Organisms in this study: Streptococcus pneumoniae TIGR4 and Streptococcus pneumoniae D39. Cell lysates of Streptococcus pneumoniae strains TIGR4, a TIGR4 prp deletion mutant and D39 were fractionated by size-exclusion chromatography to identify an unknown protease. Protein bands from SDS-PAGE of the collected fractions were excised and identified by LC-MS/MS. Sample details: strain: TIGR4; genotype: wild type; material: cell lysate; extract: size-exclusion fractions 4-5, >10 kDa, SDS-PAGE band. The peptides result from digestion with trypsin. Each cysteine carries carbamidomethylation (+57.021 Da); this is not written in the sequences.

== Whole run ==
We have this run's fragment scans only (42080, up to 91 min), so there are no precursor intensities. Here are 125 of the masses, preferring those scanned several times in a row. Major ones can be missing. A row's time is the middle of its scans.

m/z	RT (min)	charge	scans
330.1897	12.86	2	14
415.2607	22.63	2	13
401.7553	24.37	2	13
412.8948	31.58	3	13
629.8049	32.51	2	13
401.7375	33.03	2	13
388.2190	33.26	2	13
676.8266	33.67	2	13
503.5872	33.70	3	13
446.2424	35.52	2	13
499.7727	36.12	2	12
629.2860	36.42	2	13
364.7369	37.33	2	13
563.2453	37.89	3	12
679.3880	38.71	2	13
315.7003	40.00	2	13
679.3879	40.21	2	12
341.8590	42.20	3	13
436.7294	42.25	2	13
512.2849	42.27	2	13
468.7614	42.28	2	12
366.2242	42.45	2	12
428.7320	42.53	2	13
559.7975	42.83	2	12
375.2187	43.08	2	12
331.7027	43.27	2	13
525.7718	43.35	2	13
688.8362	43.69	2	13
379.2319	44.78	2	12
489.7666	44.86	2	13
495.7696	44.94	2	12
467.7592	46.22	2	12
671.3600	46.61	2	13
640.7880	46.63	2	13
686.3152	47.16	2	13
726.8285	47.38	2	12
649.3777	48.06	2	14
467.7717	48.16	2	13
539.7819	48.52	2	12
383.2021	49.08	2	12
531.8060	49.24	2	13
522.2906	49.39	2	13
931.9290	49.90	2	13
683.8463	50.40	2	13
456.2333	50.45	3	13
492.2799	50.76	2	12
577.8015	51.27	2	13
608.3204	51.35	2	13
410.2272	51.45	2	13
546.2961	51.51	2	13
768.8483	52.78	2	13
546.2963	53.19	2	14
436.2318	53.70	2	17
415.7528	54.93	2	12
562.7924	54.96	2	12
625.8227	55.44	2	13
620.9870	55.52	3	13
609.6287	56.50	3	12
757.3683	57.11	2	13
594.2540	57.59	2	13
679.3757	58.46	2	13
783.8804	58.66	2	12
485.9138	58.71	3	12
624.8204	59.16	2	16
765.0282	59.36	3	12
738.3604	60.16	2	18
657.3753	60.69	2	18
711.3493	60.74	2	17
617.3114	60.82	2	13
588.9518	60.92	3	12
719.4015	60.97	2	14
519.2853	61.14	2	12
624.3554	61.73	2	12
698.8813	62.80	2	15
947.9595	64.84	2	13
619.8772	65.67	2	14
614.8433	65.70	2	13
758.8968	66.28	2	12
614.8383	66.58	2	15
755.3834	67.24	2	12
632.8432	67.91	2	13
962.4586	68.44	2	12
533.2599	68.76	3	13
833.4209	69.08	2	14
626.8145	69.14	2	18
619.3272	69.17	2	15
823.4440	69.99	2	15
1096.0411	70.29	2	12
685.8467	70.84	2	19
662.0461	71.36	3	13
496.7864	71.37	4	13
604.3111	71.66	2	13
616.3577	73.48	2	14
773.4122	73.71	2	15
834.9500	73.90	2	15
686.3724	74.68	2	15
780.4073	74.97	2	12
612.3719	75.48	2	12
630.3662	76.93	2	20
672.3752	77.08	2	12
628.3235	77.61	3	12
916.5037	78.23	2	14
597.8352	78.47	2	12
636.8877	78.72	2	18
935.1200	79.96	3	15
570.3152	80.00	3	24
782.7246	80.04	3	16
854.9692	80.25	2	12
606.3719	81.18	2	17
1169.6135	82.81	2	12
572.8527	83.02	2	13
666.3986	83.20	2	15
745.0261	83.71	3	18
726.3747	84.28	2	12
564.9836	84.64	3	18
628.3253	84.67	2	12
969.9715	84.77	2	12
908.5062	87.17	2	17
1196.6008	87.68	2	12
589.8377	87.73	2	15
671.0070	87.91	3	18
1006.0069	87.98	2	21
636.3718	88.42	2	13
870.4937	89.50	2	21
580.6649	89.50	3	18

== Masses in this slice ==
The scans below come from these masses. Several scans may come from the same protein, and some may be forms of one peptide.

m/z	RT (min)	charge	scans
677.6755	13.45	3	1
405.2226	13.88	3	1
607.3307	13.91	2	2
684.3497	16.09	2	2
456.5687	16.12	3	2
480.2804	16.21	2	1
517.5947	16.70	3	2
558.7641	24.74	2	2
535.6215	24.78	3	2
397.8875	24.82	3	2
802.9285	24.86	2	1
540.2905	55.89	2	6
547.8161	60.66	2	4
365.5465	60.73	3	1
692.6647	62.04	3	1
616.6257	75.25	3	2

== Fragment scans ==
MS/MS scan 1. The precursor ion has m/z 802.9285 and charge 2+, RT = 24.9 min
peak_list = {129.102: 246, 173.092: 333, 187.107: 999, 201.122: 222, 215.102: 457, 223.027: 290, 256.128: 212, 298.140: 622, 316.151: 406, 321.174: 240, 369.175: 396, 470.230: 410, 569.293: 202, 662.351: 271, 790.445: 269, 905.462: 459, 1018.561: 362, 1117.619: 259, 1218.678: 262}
Fragment ions: a2 187.107, b3-H2O 298.140, y8 905.462, b2 215.102, b5-H2O 470.230, b3 316.151, b4-H2O 369.175, y9 1018.561, internal TA 173.092, y6 662.351, y7 790.445, y11 1218.678, y10 1117.619, y1-H2O 129.102, y3 321.174, internal VT 201.122, b6-H2O 569.293
Peptide: DVTATVLDKNNISSK [99%]

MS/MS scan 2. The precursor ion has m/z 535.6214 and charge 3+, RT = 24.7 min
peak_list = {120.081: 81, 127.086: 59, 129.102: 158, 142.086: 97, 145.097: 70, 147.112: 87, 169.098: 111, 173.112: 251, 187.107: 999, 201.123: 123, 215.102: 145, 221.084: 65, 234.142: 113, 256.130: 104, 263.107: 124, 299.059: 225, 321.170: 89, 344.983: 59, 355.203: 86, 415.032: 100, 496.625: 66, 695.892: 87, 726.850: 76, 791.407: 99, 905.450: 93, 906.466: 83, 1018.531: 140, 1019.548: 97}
Fragment ions: a2 187.107, y1-H2O 129.102, b2 215.102, y2 234.142, y13²⁺ 695.892, y1 147.112
Peptide: DVTATVLDKNNISSK [60%] or another sequence or form [40%]

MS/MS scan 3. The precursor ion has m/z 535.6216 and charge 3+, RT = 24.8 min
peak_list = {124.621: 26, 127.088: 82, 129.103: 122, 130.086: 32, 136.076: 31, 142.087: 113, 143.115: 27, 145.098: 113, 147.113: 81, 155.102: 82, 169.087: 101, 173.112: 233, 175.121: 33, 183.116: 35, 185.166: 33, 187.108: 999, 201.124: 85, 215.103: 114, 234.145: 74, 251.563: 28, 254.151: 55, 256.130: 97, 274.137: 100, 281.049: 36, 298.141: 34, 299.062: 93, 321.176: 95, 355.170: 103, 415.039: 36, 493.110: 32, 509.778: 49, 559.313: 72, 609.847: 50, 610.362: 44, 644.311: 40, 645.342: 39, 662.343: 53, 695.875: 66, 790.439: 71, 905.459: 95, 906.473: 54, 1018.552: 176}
The same neutral mass as scan 1, at another charge and at about the same time. Recurring here: scan 1's b2, y3, y6, y7, y8 and y9.
Fragment ions: a2 187.108, y9 1018.552, y1-H2O 129.103, b2 215.103, internal TAT 274.137, internal TAT-H2O 256.130, y3 321.176, y8 905.459, internal VT 201.124, y1 147.113, y2 234.145, y10²⁺ 559.313, y7 790.439, y13²⁺ 695.875, y6 662.343, y9²⁺ 509.778, b3-H2O 298.141, y1-NH3 130.086
Peptide: DVTATVLDKNNISSK [99%]

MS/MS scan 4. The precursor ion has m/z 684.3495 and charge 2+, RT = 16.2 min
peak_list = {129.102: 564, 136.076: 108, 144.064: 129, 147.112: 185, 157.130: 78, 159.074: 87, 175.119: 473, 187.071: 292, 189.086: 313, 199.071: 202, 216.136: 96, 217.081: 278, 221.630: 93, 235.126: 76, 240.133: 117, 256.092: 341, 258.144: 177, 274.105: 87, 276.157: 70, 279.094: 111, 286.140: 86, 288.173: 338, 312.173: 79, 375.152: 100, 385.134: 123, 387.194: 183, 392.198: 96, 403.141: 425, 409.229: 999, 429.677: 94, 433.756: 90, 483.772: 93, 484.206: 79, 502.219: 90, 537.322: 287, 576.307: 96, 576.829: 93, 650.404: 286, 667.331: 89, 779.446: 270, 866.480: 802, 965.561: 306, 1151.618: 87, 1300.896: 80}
Fragment ions: y3 409.229, y7 866.480, y1 175.119, b4 403.141, b3-H2O 256.092, a2 189.086, y8 965.561, internal GE 187.071, y4 537.322, y5 650.404, b2 217.081, y6 779.446, b2-H2O 199.071, b4-H2O 385.134, a4 375.152, y3-NH3 392.198, y10²⁺ 576.307, b5 502.219, internal TG 159.074, b3 274.105, y10 1151.618, internal GEV 286.140, b5-H2O 484.206, y2 312.173
Peptide: DTGEVSELKPHR [99%]

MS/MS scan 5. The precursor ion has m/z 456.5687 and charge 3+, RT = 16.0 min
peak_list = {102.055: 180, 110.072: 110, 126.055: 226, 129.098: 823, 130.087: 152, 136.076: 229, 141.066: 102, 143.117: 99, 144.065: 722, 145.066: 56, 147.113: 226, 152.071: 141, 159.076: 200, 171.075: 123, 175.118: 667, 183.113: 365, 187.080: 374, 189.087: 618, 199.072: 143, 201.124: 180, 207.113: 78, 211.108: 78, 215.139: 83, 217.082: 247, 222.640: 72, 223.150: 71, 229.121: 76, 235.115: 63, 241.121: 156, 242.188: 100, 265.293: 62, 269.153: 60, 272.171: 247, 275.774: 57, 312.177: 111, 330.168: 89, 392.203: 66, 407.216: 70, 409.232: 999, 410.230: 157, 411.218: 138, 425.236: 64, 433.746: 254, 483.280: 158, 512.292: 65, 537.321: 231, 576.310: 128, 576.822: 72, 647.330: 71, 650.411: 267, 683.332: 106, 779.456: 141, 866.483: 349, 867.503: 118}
Same neutral mass as scan 4, at another charge and at about the same time. Recurring here: that scan's y1, y2, y3, y4, y5, y6, y7 and y10²⁺.
Fragment ions: y3 409.232, y1 175.118, a2 189.087, y7 866.483, y5 650.411, y7²⁺ 433.746, b2 217.082, y4 537.321, internal TG 159.076, imm(E) 102.055, internal EV-CO 201.124, y8²⁺ 483.280, b2-H2O 199.072, y6 779.456, y10²⁺ 576.310, y2 312.177, imm(H) 110.072, internal TG-H2O 141.066, internal LK 242.188, internal SEL 330.168, internal EV-H2O 211.108, internal EV 229.121, y3-NH3 392.203, y7-NH3²⁺ 425.236
Peptide: DTGEVSELKPHR [99%]

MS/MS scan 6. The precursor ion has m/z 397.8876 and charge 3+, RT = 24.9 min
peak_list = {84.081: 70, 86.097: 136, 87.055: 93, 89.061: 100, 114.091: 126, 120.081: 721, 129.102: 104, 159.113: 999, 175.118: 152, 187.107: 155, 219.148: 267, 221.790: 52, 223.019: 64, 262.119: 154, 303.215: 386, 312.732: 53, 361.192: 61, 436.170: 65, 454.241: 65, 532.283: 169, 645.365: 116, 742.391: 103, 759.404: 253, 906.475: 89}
Fragment ions: a2 159.113, imm(F) 120.081, y2 303.215, y6 759.404, y4 532.283, b2 187.107, internal FN 262.119, y1 175.118, imm(L/I) 86.097, y5 645.365, y6-NH3 742.391, imm(N) 87.055, y7 906.475, imm(K-NH3) 84.081
Peptide: SVVFNINDKR [99%]

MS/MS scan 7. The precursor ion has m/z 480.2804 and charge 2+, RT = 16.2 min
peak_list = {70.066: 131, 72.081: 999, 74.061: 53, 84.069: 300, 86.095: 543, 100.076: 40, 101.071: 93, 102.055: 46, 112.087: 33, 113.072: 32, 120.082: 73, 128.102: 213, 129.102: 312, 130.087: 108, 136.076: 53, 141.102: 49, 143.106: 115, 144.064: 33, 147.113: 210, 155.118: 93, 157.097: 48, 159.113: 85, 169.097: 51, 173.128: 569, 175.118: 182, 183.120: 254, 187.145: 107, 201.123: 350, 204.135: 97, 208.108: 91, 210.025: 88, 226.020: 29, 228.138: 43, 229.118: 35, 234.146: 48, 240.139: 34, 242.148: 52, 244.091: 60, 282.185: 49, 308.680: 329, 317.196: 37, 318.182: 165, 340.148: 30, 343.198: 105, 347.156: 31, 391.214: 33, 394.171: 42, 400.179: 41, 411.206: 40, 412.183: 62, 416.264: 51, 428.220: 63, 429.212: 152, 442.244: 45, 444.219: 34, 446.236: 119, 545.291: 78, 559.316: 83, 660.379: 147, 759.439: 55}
Fragment ions: imm(V) 72.081, a2 173.128, imm(L/I) 86.095, b2 201.123, y1-H2O 129.102, y1 147.113, y3 318.182, y4-NH3 429.212, y6 660.379, y4 446.236, y1-NH3 130.087, internal TIQ 343.198, y2 204.135, imm(Q) 101.071, y5 559.316, y7 759.439, imm(T) 74.061, b3-H2O 282.185
Peptide: VTVTIQNGK [99%]

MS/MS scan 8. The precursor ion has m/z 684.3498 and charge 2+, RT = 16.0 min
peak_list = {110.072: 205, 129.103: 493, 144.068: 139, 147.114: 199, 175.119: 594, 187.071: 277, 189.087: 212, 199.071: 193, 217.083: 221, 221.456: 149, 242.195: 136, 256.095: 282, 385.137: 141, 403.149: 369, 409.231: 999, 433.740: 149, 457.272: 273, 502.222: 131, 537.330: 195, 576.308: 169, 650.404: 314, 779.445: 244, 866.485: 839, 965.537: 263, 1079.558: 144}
The same precursor as scan 4 and at about the same time. The peaks in common include that scan's b5, y1, y3, y4, y5, y6, y7 and y10²⁺.
Fragment ions: y3 409.231, y7 866.485, y1 175.119, b4 403.149, y5 650.404, b3-H2O 256.095, internal GE 187.071, y8 965.537, y6 779.445, b2 217.083, a2 189.087, imm(H) 110.072, y4 537.330, b2-H2O 199.071, y10²⁺ 576.308, y7²⁺ 433.740, b4-H2O 385.137, b5 502.222
Peptide: DTGEVSELKPHR [99%]

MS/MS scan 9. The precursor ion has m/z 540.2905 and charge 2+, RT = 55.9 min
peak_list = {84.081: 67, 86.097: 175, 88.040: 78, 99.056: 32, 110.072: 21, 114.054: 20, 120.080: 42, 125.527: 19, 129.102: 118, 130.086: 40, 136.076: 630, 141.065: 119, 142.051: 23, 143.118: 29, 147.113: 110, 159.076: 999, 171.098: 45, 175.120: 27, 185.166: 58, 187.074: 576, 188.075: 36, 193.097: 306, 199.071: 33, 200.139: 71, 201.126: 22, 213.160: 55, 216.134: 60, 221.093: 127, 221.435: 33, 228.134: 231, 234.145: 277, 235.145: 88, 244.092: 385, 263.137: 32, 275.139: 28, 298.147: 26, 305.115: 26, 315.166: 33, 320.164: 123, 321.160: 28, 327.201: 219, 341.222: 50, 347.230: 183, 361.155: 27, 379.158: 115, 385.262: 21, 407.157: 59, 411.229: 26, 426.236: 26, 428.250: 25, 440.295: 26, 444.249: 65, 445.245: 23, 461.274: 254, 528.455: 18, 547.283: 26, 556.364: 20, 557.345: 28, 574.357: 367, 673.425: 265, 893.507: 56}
Fragment ions: a2 159.076, imm(Y) 136.076, b2 187.074, b3 244.092, y5 574.357, internal GY-CO 193.097, y2 234.145, y6 673.425, y4 461.274, internal IN 228.134, internal VIN 327.201, y3 347.230, imm(L/I) 86.097, internal GY 221.093, y1-H2O 129.102, a4 379.158, y1 147.113, internal YV-CO 235.145, a1 88.040, internal IN-CO 200.139, imm(K-NH3) 84.081, y4-NH3 444.249, y2-H2O 216.134, b4 407.157, internal VI-CO 185.166, y8 893.507, internal VI 213.160, y1-NH3 130.086, internal NLS 315.166, internal YV 263.137, internal INLS 428.250
Peptide: DAGYVINLSK [99%]

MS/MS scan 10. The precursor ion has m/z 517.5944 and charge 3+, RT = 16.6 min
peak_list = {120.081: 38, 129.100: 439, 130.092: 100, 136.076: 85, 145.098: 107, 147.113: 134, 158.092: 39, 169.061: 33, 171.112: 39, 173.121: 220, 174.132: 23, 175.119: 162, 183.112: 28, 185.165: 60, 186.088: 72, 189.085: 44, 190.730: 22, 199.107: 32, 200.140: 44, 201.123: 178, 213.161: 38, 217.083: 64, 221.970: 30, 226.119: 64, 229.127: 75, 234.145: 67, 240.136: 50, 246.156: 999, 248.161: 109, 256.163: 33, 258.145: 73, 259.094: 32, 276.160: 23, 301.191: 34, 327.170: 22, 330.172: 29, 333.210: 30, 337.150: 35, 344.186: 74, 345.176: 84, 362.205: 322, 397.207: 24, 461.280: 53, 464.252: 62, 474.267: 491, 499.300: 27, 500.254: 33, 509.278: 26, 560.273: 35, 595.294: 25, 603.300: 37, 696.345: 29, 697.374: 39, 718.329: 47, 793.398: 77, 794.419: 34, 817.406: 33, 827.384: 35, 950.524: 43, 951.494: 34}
Fragment ions: none
Peptide: unknown

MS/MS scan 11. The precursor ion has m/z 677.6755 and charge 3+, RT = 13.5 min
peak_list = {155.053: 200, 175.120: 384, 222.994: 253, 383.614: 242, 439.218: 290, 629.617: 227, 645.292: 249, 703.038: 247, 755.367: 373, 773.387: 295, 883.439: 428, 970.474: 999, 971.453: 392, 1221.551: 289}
Fragment ions: y8 970.474, y7 883.439, y1 175.120, y6 755.367, y13²⁺ 773.387, y10 1221.551
Peptide: KKDNPQVNHSQLNESHR [90%]

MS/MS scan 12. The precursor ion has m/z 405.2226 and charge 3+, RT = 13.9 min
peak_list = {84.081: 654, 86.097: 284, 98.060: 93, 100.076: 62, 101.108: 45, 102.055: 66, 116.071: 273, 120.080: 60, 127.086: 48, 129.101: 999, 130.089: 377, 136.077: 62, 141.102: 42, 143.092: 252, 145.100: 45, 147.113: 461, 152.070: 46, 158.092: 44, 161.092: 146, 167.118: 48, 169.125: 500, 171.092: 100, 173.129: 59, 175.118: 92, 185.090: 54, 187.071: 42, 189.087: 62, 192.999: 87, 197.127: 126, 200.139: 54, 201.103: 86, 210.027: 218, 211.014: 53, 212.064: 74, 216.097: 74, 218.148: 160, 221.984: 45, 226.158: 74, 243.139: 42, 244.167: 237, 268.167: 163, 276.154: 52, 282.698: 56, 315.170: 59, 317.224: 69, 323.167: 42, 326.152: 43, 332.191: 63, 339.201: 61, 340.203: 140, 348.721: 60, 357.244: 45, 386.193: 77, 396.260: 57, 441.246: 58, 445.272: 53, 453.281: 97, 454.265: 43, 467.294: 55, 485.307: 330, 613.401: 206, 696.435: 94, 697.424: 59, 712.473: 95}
Fragment ions: y1-H2O 129.101, imm(K-NH3) 84.081, y1 147.113, imm(L/I) 86.097, y2 244.167, a2 161.092, y6 696.435, b2 189.087, y6²⁺ 348.721, y3 357.244, imm(K) 101.108
Peptide: STTNNPNKLPK [98%]

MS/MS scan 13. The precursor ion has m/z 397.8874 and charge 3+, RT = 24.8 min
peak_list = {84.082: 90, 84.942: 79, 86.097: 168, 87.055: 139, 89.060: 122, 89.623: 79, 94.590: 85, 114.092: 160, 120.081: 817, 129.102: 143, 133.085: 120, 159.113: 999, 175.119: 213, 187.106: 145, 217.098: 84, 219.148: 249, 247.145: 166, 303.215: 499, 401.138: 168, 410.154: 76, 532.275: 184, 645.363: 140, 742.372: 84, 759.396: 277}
The same precursor as scan 6 and at about the same time. The peaks in common include that scan's b2, y1, y2, y4, y5 and y6.
Fragment ions: a2 159.113, imm(F) 120.081, y2 303.215, y6 759.396, y1 175.119, y4 532.275, imm(L/I) 86.097, b2 187.106, y5 645.363, imm(N) 87.055, imm(K-NH3) 84.082, y6-NH3 742.372
Peptide: SVVFNINDKR [99%]

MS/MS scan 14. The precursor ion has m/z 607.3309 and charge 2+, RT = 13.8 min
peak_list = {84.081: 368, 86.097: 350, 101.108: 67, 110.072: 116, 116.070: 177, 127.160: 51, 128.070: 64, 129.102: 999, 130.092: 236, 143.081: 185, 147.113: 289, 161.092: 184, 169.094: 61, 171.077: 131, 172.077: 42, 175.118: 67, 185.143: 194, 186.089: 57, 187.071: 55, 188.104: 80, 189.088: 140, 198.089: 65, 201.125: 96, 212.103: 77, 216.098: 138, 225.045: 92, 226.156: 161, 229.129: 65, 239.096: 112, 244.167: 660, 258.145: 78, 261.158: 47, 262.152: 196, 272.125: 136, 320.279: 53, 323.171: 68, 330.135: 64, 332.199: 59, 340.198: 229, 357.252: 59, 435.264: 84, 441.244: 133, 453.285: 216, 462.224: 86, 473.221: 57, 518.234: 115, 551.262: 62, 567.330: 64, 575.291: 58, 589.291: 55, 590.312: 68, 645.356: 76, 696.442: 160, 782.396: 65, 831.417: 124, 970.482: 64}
The same neutral mass as scan 12, in a different charge state and at about the same time. Shared peaks include scan 12's b2, y1, y2, y3 and y6.
Fragment ions: y1-H2O 129.102, y2 244.167, imm(K-NH3) 84.081, imm(L/I) 86.097, y1 147.113, internal PNK 340.198, internal PNKL 453.285, a2 161.092, y2-H2O 226.156, y6 696.442, b2 189.088, b3-H2O 272.125, b2-H2O 171.077, imm(K) 101.108, y3 357.252
Peptide: STTNNPNKLPK [99%]

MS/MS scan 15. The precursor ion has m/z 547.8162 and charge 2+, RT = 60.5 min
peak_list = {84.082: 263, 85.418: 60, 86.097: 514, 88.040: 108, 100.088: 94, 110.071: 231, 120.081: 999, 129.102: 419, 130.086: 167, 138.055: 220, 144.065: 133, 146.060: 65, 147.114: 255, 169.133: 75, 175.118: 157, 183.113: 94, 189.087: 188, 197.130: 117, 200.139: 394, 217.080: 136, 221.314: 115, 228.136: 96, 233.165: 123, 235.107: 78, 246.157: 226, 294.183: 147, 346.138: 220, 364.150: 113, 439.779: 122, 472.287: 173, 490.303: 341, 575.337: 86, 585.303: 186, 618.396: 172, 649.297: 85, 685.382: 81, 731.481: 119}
Fragment ions: imm(F) 120.081, imm(L/I) 86.097, y1-H2O 129.102, y4 490.303, imm(K-NH3) 84.082, y1 147.114, b3-H2O 346.138, a2 189.087, y5 618.396, y1-NH3 130.086, y2 294.183, b2 217.080, y7²⁺ 439.779, y6 731.481, internal PV 197.130, b3 364.150, a1 88.040, internal PV-CO 169.133
Peptide: DTFIKPVFK [99%]

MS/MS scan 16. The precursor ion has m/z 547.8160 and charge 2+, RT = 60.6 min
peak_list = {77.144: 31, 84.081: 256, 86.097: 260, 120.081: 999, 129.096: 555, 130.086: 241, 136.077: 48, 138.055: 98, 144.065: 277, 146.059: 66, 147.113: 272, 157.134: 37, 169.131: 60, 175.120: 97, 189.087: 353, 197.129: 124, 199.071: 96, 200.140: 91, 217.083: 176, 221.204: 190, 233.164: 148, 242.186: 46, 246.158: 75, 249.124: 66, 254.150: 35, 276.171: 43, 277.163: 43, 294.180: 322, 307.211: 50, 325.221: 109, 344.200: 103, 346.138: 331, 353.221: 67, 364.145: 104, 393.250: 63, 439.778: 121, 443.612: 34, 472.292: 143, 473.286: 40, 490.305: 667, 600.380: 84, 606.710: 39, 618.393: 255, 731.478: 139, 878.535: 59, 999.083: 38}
The same precursor as scan 15 and at about the same time. Shared peaks include scan 15's b2, b3, y1, y2, y4, y5, y6 and y7²⁺.
Fragment ions: imm(F) 120.081, y4 490.305, a2 189.087, b3-H2O 346.138, y2 294.180, y1 147.113, imm(L/I) 86.097, imm(K-NH3) 84.081, y5 618.393, y1-NH3 130.086, b2 217.083, y4-H2O 472.292, y6 731.478, internal PV 197.129, y7²⁺ 439.778, internal KPV 325.221, b3 364.145, b2-H2O 199.071, internal TF 249.124, y3 393.250, internal PV-CO 169.131, y7 878.535, internal IK 242.186, y2-H2O 276.171
Peptide: DTFIKPVFK [99%]

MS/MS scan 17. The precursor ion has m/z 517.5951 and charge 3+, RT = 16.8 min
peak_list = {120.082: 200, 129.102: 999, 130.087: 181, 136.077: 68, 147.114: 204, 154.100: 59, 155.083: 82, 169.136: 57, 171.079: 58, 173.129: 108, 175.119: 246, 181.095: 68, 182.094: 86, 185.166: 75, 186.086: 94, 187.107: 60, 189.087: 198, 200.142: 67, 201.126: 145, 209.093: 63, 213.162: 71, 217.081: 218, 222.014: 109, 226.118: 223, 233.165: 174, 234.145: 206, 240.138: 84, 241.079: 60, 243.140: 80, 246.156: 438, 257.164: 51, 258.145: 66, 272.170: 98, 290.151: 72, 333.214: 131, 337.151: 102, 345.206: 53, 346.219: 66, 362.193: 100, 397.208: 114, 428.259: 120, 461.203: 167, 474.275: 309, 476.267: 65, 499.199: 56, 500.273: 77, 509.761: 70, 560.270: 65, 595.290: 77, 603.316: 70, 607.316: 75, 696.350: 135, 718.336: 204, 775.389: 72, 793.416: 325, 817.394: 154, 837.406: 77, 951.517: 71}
Fragment ions: y1-H2O 129.102, y7 793.416, internal KPTF 474.275, y2 234.145, y1 147.114, imm(F) 120.082, y1-NH3 130.087, internal PTFD 461.203, y6 696.350, y3 333.214, y7²⁺ 397.208, b2-H2O 240.138, b7-H2O 837.406, y9-NH3²⁺ 509.761, b2 258.145, internal PTFDV 560.270, b4-NH3 499.199
Peptide: KEEENKPTFDVSK [99%]

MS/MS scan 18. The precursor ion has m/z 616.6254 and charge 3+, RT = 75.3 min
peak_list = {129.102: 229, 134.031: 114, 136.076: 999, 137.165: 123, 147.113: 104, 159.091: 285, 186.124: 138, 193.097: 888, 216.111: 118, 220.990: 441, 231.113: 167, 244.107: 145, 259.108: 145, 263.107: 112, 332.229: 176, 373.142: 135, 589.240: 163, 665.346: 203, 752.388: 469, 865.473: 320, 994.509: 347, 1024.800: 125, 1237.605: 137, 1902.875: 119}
Fragment ions: imm(Y) 136.076, a2 193.097, y7 752.388, y9 994.509, y8 865.473, imm(W) 159.091, y1-H2O 129.102, y6 665.346, y3 332.229, internal GW 244.107, internal GK 186.124, y11 1237.605, internal GW-CO 216.111, y1 147.113
Peptide: GYQFDGWEISGFEGKK [90%]

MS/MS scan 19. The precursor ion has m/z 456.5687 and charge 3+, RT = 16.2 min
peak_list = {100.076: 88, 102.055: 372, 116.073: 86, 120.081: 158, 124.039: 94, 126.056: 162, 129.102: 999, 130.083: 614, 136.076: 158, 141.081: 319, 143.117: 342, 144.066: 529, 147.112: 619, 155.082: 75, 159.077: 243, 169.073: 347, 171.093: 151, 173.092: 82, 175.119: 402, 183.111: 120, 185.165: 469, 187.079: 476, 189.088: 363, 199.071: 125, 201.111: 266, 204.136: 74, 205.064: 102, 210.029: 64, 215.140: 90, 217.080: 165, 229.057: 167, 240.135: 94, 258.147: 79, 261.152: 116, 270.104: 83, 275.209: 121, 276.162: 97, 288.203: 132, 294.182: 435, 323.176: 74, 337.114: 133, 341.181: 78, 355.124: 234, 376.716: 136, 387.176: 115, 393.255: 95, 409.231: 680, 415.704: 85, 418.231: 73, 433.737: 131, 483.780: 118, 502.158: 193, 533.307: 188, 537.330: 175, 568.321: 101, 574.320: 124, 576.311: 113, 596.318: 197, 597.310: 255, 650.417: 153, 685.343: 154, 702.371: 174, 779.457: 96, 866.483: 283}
Same precursor as scan 5 and at about the same time. Shared peaks include scan 5's b2, y1, y3, y4, y5, y6, y7 and y10²⁺.
Fragment ions: y3 409.231, y1 175.119, imm(E) 102.055, a2 189.088, y7 866.483, y4 537.330, b2 217.080, y5 650.417, b2-H2O 199.071, y10²⁺ 576.311, y6 779.457
Peptide: DTGEVSELKPHR [99%]

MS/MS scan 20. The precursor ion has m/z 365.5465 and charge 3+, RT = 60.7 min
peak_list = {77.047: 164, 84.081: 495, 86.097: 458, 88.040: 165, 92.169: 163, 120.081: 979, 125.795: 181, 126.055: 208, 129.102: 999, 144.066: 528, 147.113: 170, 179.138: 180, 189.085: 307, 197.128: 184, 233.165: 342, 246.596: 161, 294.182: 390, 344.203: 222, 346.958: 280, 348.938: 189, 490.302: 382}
The same neutral mass as scan 15, at another charge and at about the same time. Shared peaks include scan 15's y1, y2 and y4.
Fragment ions: y1-H2O 129.102, imm(F) 120.081, imm(K-NH3) 84.081, imm(L/I) 86.097, y2 294.182, y4 490.302, a2 189.085, y3²⁺ 197.128, y1 147.113, a1 88.040
Peptide: DTFIKPVFK [99%]

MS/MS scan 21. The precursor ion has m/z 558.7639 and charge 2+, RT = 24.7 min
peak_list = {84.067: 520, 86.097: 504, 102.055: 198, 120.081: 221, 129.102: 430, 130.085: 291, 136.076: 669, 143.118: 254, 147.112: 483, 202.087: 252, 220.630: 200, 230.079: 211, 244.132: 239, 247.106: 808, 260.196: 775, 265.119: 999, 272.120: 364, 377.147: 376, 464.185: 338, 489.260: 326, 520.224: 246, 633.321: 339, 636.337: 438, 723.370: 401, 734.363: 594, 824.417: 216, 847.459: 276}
Fragment ions: a2 265.119, y2 260.196, imm(Y) 136.076, imm(L/I) 86.097, y1 147.112, y5 636.337, y1-H2O 129.102, y6 723.370, internal FND 377.147, y4 489.260, y1-NH3 130.085, imm(F) 120.081, y7 824.417, internal ND 230.079, a1 102.055
Peptide: EYTSFNDIK [99%]

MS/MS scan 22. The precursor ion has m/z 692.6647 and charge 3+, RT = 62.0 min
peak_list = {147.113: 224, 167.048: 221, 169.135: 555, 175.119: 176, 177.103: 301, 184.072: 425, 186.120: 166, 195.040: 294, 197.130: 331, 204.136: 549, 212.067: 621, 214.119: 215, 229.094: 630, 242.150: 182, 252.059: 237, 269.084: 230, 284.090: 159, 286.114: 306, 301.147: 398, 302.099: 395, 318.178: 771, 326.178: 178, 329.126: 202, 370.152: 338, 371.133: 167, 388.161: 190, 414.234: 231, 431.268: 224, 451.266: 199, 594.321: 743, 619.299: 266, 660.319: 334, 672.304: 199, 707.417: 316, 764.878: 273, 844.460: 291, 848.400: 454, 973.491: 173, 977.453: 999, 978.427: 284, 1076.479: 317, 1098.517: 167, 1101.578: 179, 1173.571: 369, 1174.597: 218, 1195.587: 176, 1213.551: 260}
Fragment ions: y3 318.178, y5 594.321, b2 229.094, b2-NH3 212.067, y2 204.136, y3-NH3 301.147, internal DGE 302.099, y6 707.417, b3 286.114, y7 844.460, y13²⁺ 764.878, y4-NH3 414.234, b3-NH3 269.084, y4 431.268, y1 147.113, y9 1101.578, internal DGE-H2O 284.090
Peptide: NNGFDGEIQEQHIYINGK [99%]

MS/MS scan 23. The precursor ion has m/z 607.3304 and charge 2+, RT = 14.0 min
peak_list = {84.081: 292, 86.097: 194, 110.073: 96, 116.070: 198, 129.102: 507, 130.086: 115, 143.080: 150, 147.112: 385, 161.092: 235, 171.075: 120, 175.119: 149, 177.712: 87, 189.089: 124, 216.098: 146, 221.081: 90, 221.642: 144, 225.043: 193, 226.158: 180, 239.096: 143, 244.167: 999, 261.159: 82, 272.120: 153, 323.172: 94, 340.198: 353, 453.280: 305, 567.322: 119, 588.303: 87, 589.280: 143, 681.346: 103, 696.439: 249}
The same neutral mass as scan 12, in a different charge state and at about the same time. Shared peaks include that scan's b2, y1, y2 and y6.
Fragment ions: y2 244.167, y1-H2O 129.102, y1 147.112, internal PNK 340.198, internal PNKL 453.280, imm(K-NH3) 84.081, y6 696.439, a2 161.092, imm(L/I) 86.097, b3-H2O 272.120, internal TN 216.098, b2 189.089, b2-H2O 171.075, y1-NH3 130.086
Peptide: STTNNPNKLPK [90%]

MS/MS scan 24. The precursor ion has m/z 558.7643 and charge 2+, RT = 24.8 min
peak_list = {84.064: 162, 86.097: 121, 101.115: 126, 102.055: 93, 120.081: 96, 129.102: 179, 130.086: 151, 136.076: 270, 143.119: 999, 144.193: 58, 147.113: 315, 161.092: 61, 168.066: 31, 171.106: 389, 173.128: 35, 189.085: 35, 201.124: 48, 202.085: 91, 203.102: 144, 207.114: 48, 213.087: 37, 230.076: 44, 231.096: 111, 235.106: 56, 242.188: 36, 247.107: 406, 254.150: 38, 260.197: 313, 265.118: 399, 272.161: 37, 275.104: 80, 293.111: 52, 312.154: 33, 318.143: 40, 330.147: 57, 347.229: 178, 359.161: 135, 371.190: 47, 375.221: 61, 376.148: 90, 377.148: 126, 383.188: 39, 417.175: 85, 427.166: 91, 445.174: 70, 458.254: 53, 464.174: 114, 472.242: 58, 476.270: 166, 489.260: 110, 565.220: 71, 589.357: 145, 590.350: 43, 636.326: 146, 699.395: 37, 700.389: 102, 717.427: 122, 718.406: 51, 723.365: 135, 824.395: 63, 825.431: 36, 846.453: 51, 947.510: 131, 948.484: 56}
The same precursor as scan 21 and at about the same time. Recurring here: that scan's y1, y2, y4, y5 and y6.
Fragment ions: a2 265.118, y1 147.113, y2 260.197, imm(Y) 136.076, y1-H2O 129.102, y1-NH3 130.086, y5 636.326, y6 723.365, imm(L/I) 86.097, internal SFND 464.174, y4 489.260, imm(F) 120.081, a1 102.055, b3-H2O 376.148, b2-H2O 275.104, y7 824.395, y3 375.221, y4-NH3 472.242, b2 293.111
Peptide: EYTSFNDIK [99%]
Likely also present: AVTEQIESLK/2 at m/z 559.31, with b3 272.161, y3 347.229, y4 476.270, y7 846.453

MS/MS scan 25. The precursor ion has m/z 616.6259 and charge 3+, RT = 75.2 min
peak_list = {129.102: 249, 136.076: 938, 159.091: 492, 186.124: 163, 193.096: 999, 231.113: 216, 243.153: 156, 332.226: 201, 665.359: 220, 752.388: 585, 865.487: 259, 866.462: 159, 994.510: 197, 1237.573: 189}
The same precursor as scan 18 and at about the same time. Recurring here: scan 18's y3, y6, y7 and y9.
Fragment ions: a2 193.096, imm(Y) 136.076, y7 752.388, imm(W) 159.091, y1-H2O 129.102, y6 665.359, y3 332.226, y9 994.510, internal GK 186.124
Peptide: GYQFDGWEISGFEGKK [90%]

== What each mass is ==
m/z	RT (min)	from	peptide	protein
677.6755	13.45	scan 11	KKDNPQVNHSQLNESHR	Serine protease, subtilase family (A0A0H2UP55)
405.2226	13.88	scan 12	STTNNPNKLPK	Serine protease, subtilase family (A0A0H2UP55)
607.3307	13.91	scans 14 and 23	STTNNPNKLPK	Serine protease, subtilase family (A0A0H2UP55)
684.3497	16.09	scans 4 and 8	DTGEVSELKPHR	Serine protease, subtilase family (A0A0H2UP55)
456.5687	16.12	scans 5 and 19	DTGEVSELKPHR	Serine protease, subtilase family (A0A0H2UP55)
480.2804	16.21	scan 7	VTVTIQNGK	Serine protease, subtilase family (A0A0H2UP55)
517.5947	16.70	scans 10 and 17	KEEENKPTFDVSK	Serine protease, subtilase family (A0A0H2UP55)
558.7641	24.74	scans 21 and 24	EYTSFNDIK	Serine protease, subtilase family (A0A0H2UP55)
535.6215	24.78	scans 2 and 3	DVTATVLDKNNISSK	Serine protease, subtilase family (A0A0H2UP55)
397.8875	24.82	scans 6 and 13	SVVFNINDKR	Serine protease, subtilase family (A0A0H2UP55)
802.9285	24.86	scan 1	DVTATVLDKNNISSK	Serine protease, subtilase family (A0A0H2UP55)
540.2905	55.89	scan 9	DAGYVINLSK	Serine protease, subtilase family (A0A0H2UP55)
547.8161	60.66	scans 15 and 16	DTFIKPVFK	Serine protease, subtilase family (A0A0H2UP55)
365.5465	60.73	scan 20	DTFIKPVFK	Serine protease, subtilase family (A0A0H2UP55)
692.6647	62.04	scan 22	NNGFDGEIQEQHIYINGK	Serine protease, subtilase family (A0A0H2UP55)
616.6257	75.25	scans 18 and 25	GYQFDGWEISGFEGKK	Serine protease, subtilase family (A0A0H2UP55)

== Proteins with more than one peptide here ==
- Scans 1, 3, 4, 5, 6, 7, 8, 9, 11, 12, 13, 14, 15, 16, 17, 18, 19, 20, 21, 22, 23, 24 and 25: 12 peptides of Serine protease, subtilase family (SP_0641, A0A0H2UP55). These scans cover residues 1887-1923, 1953-1973, 1997-2031, 2037-2066 and 2084-2109 of its 2140 residues. Scan 2 may belong here too.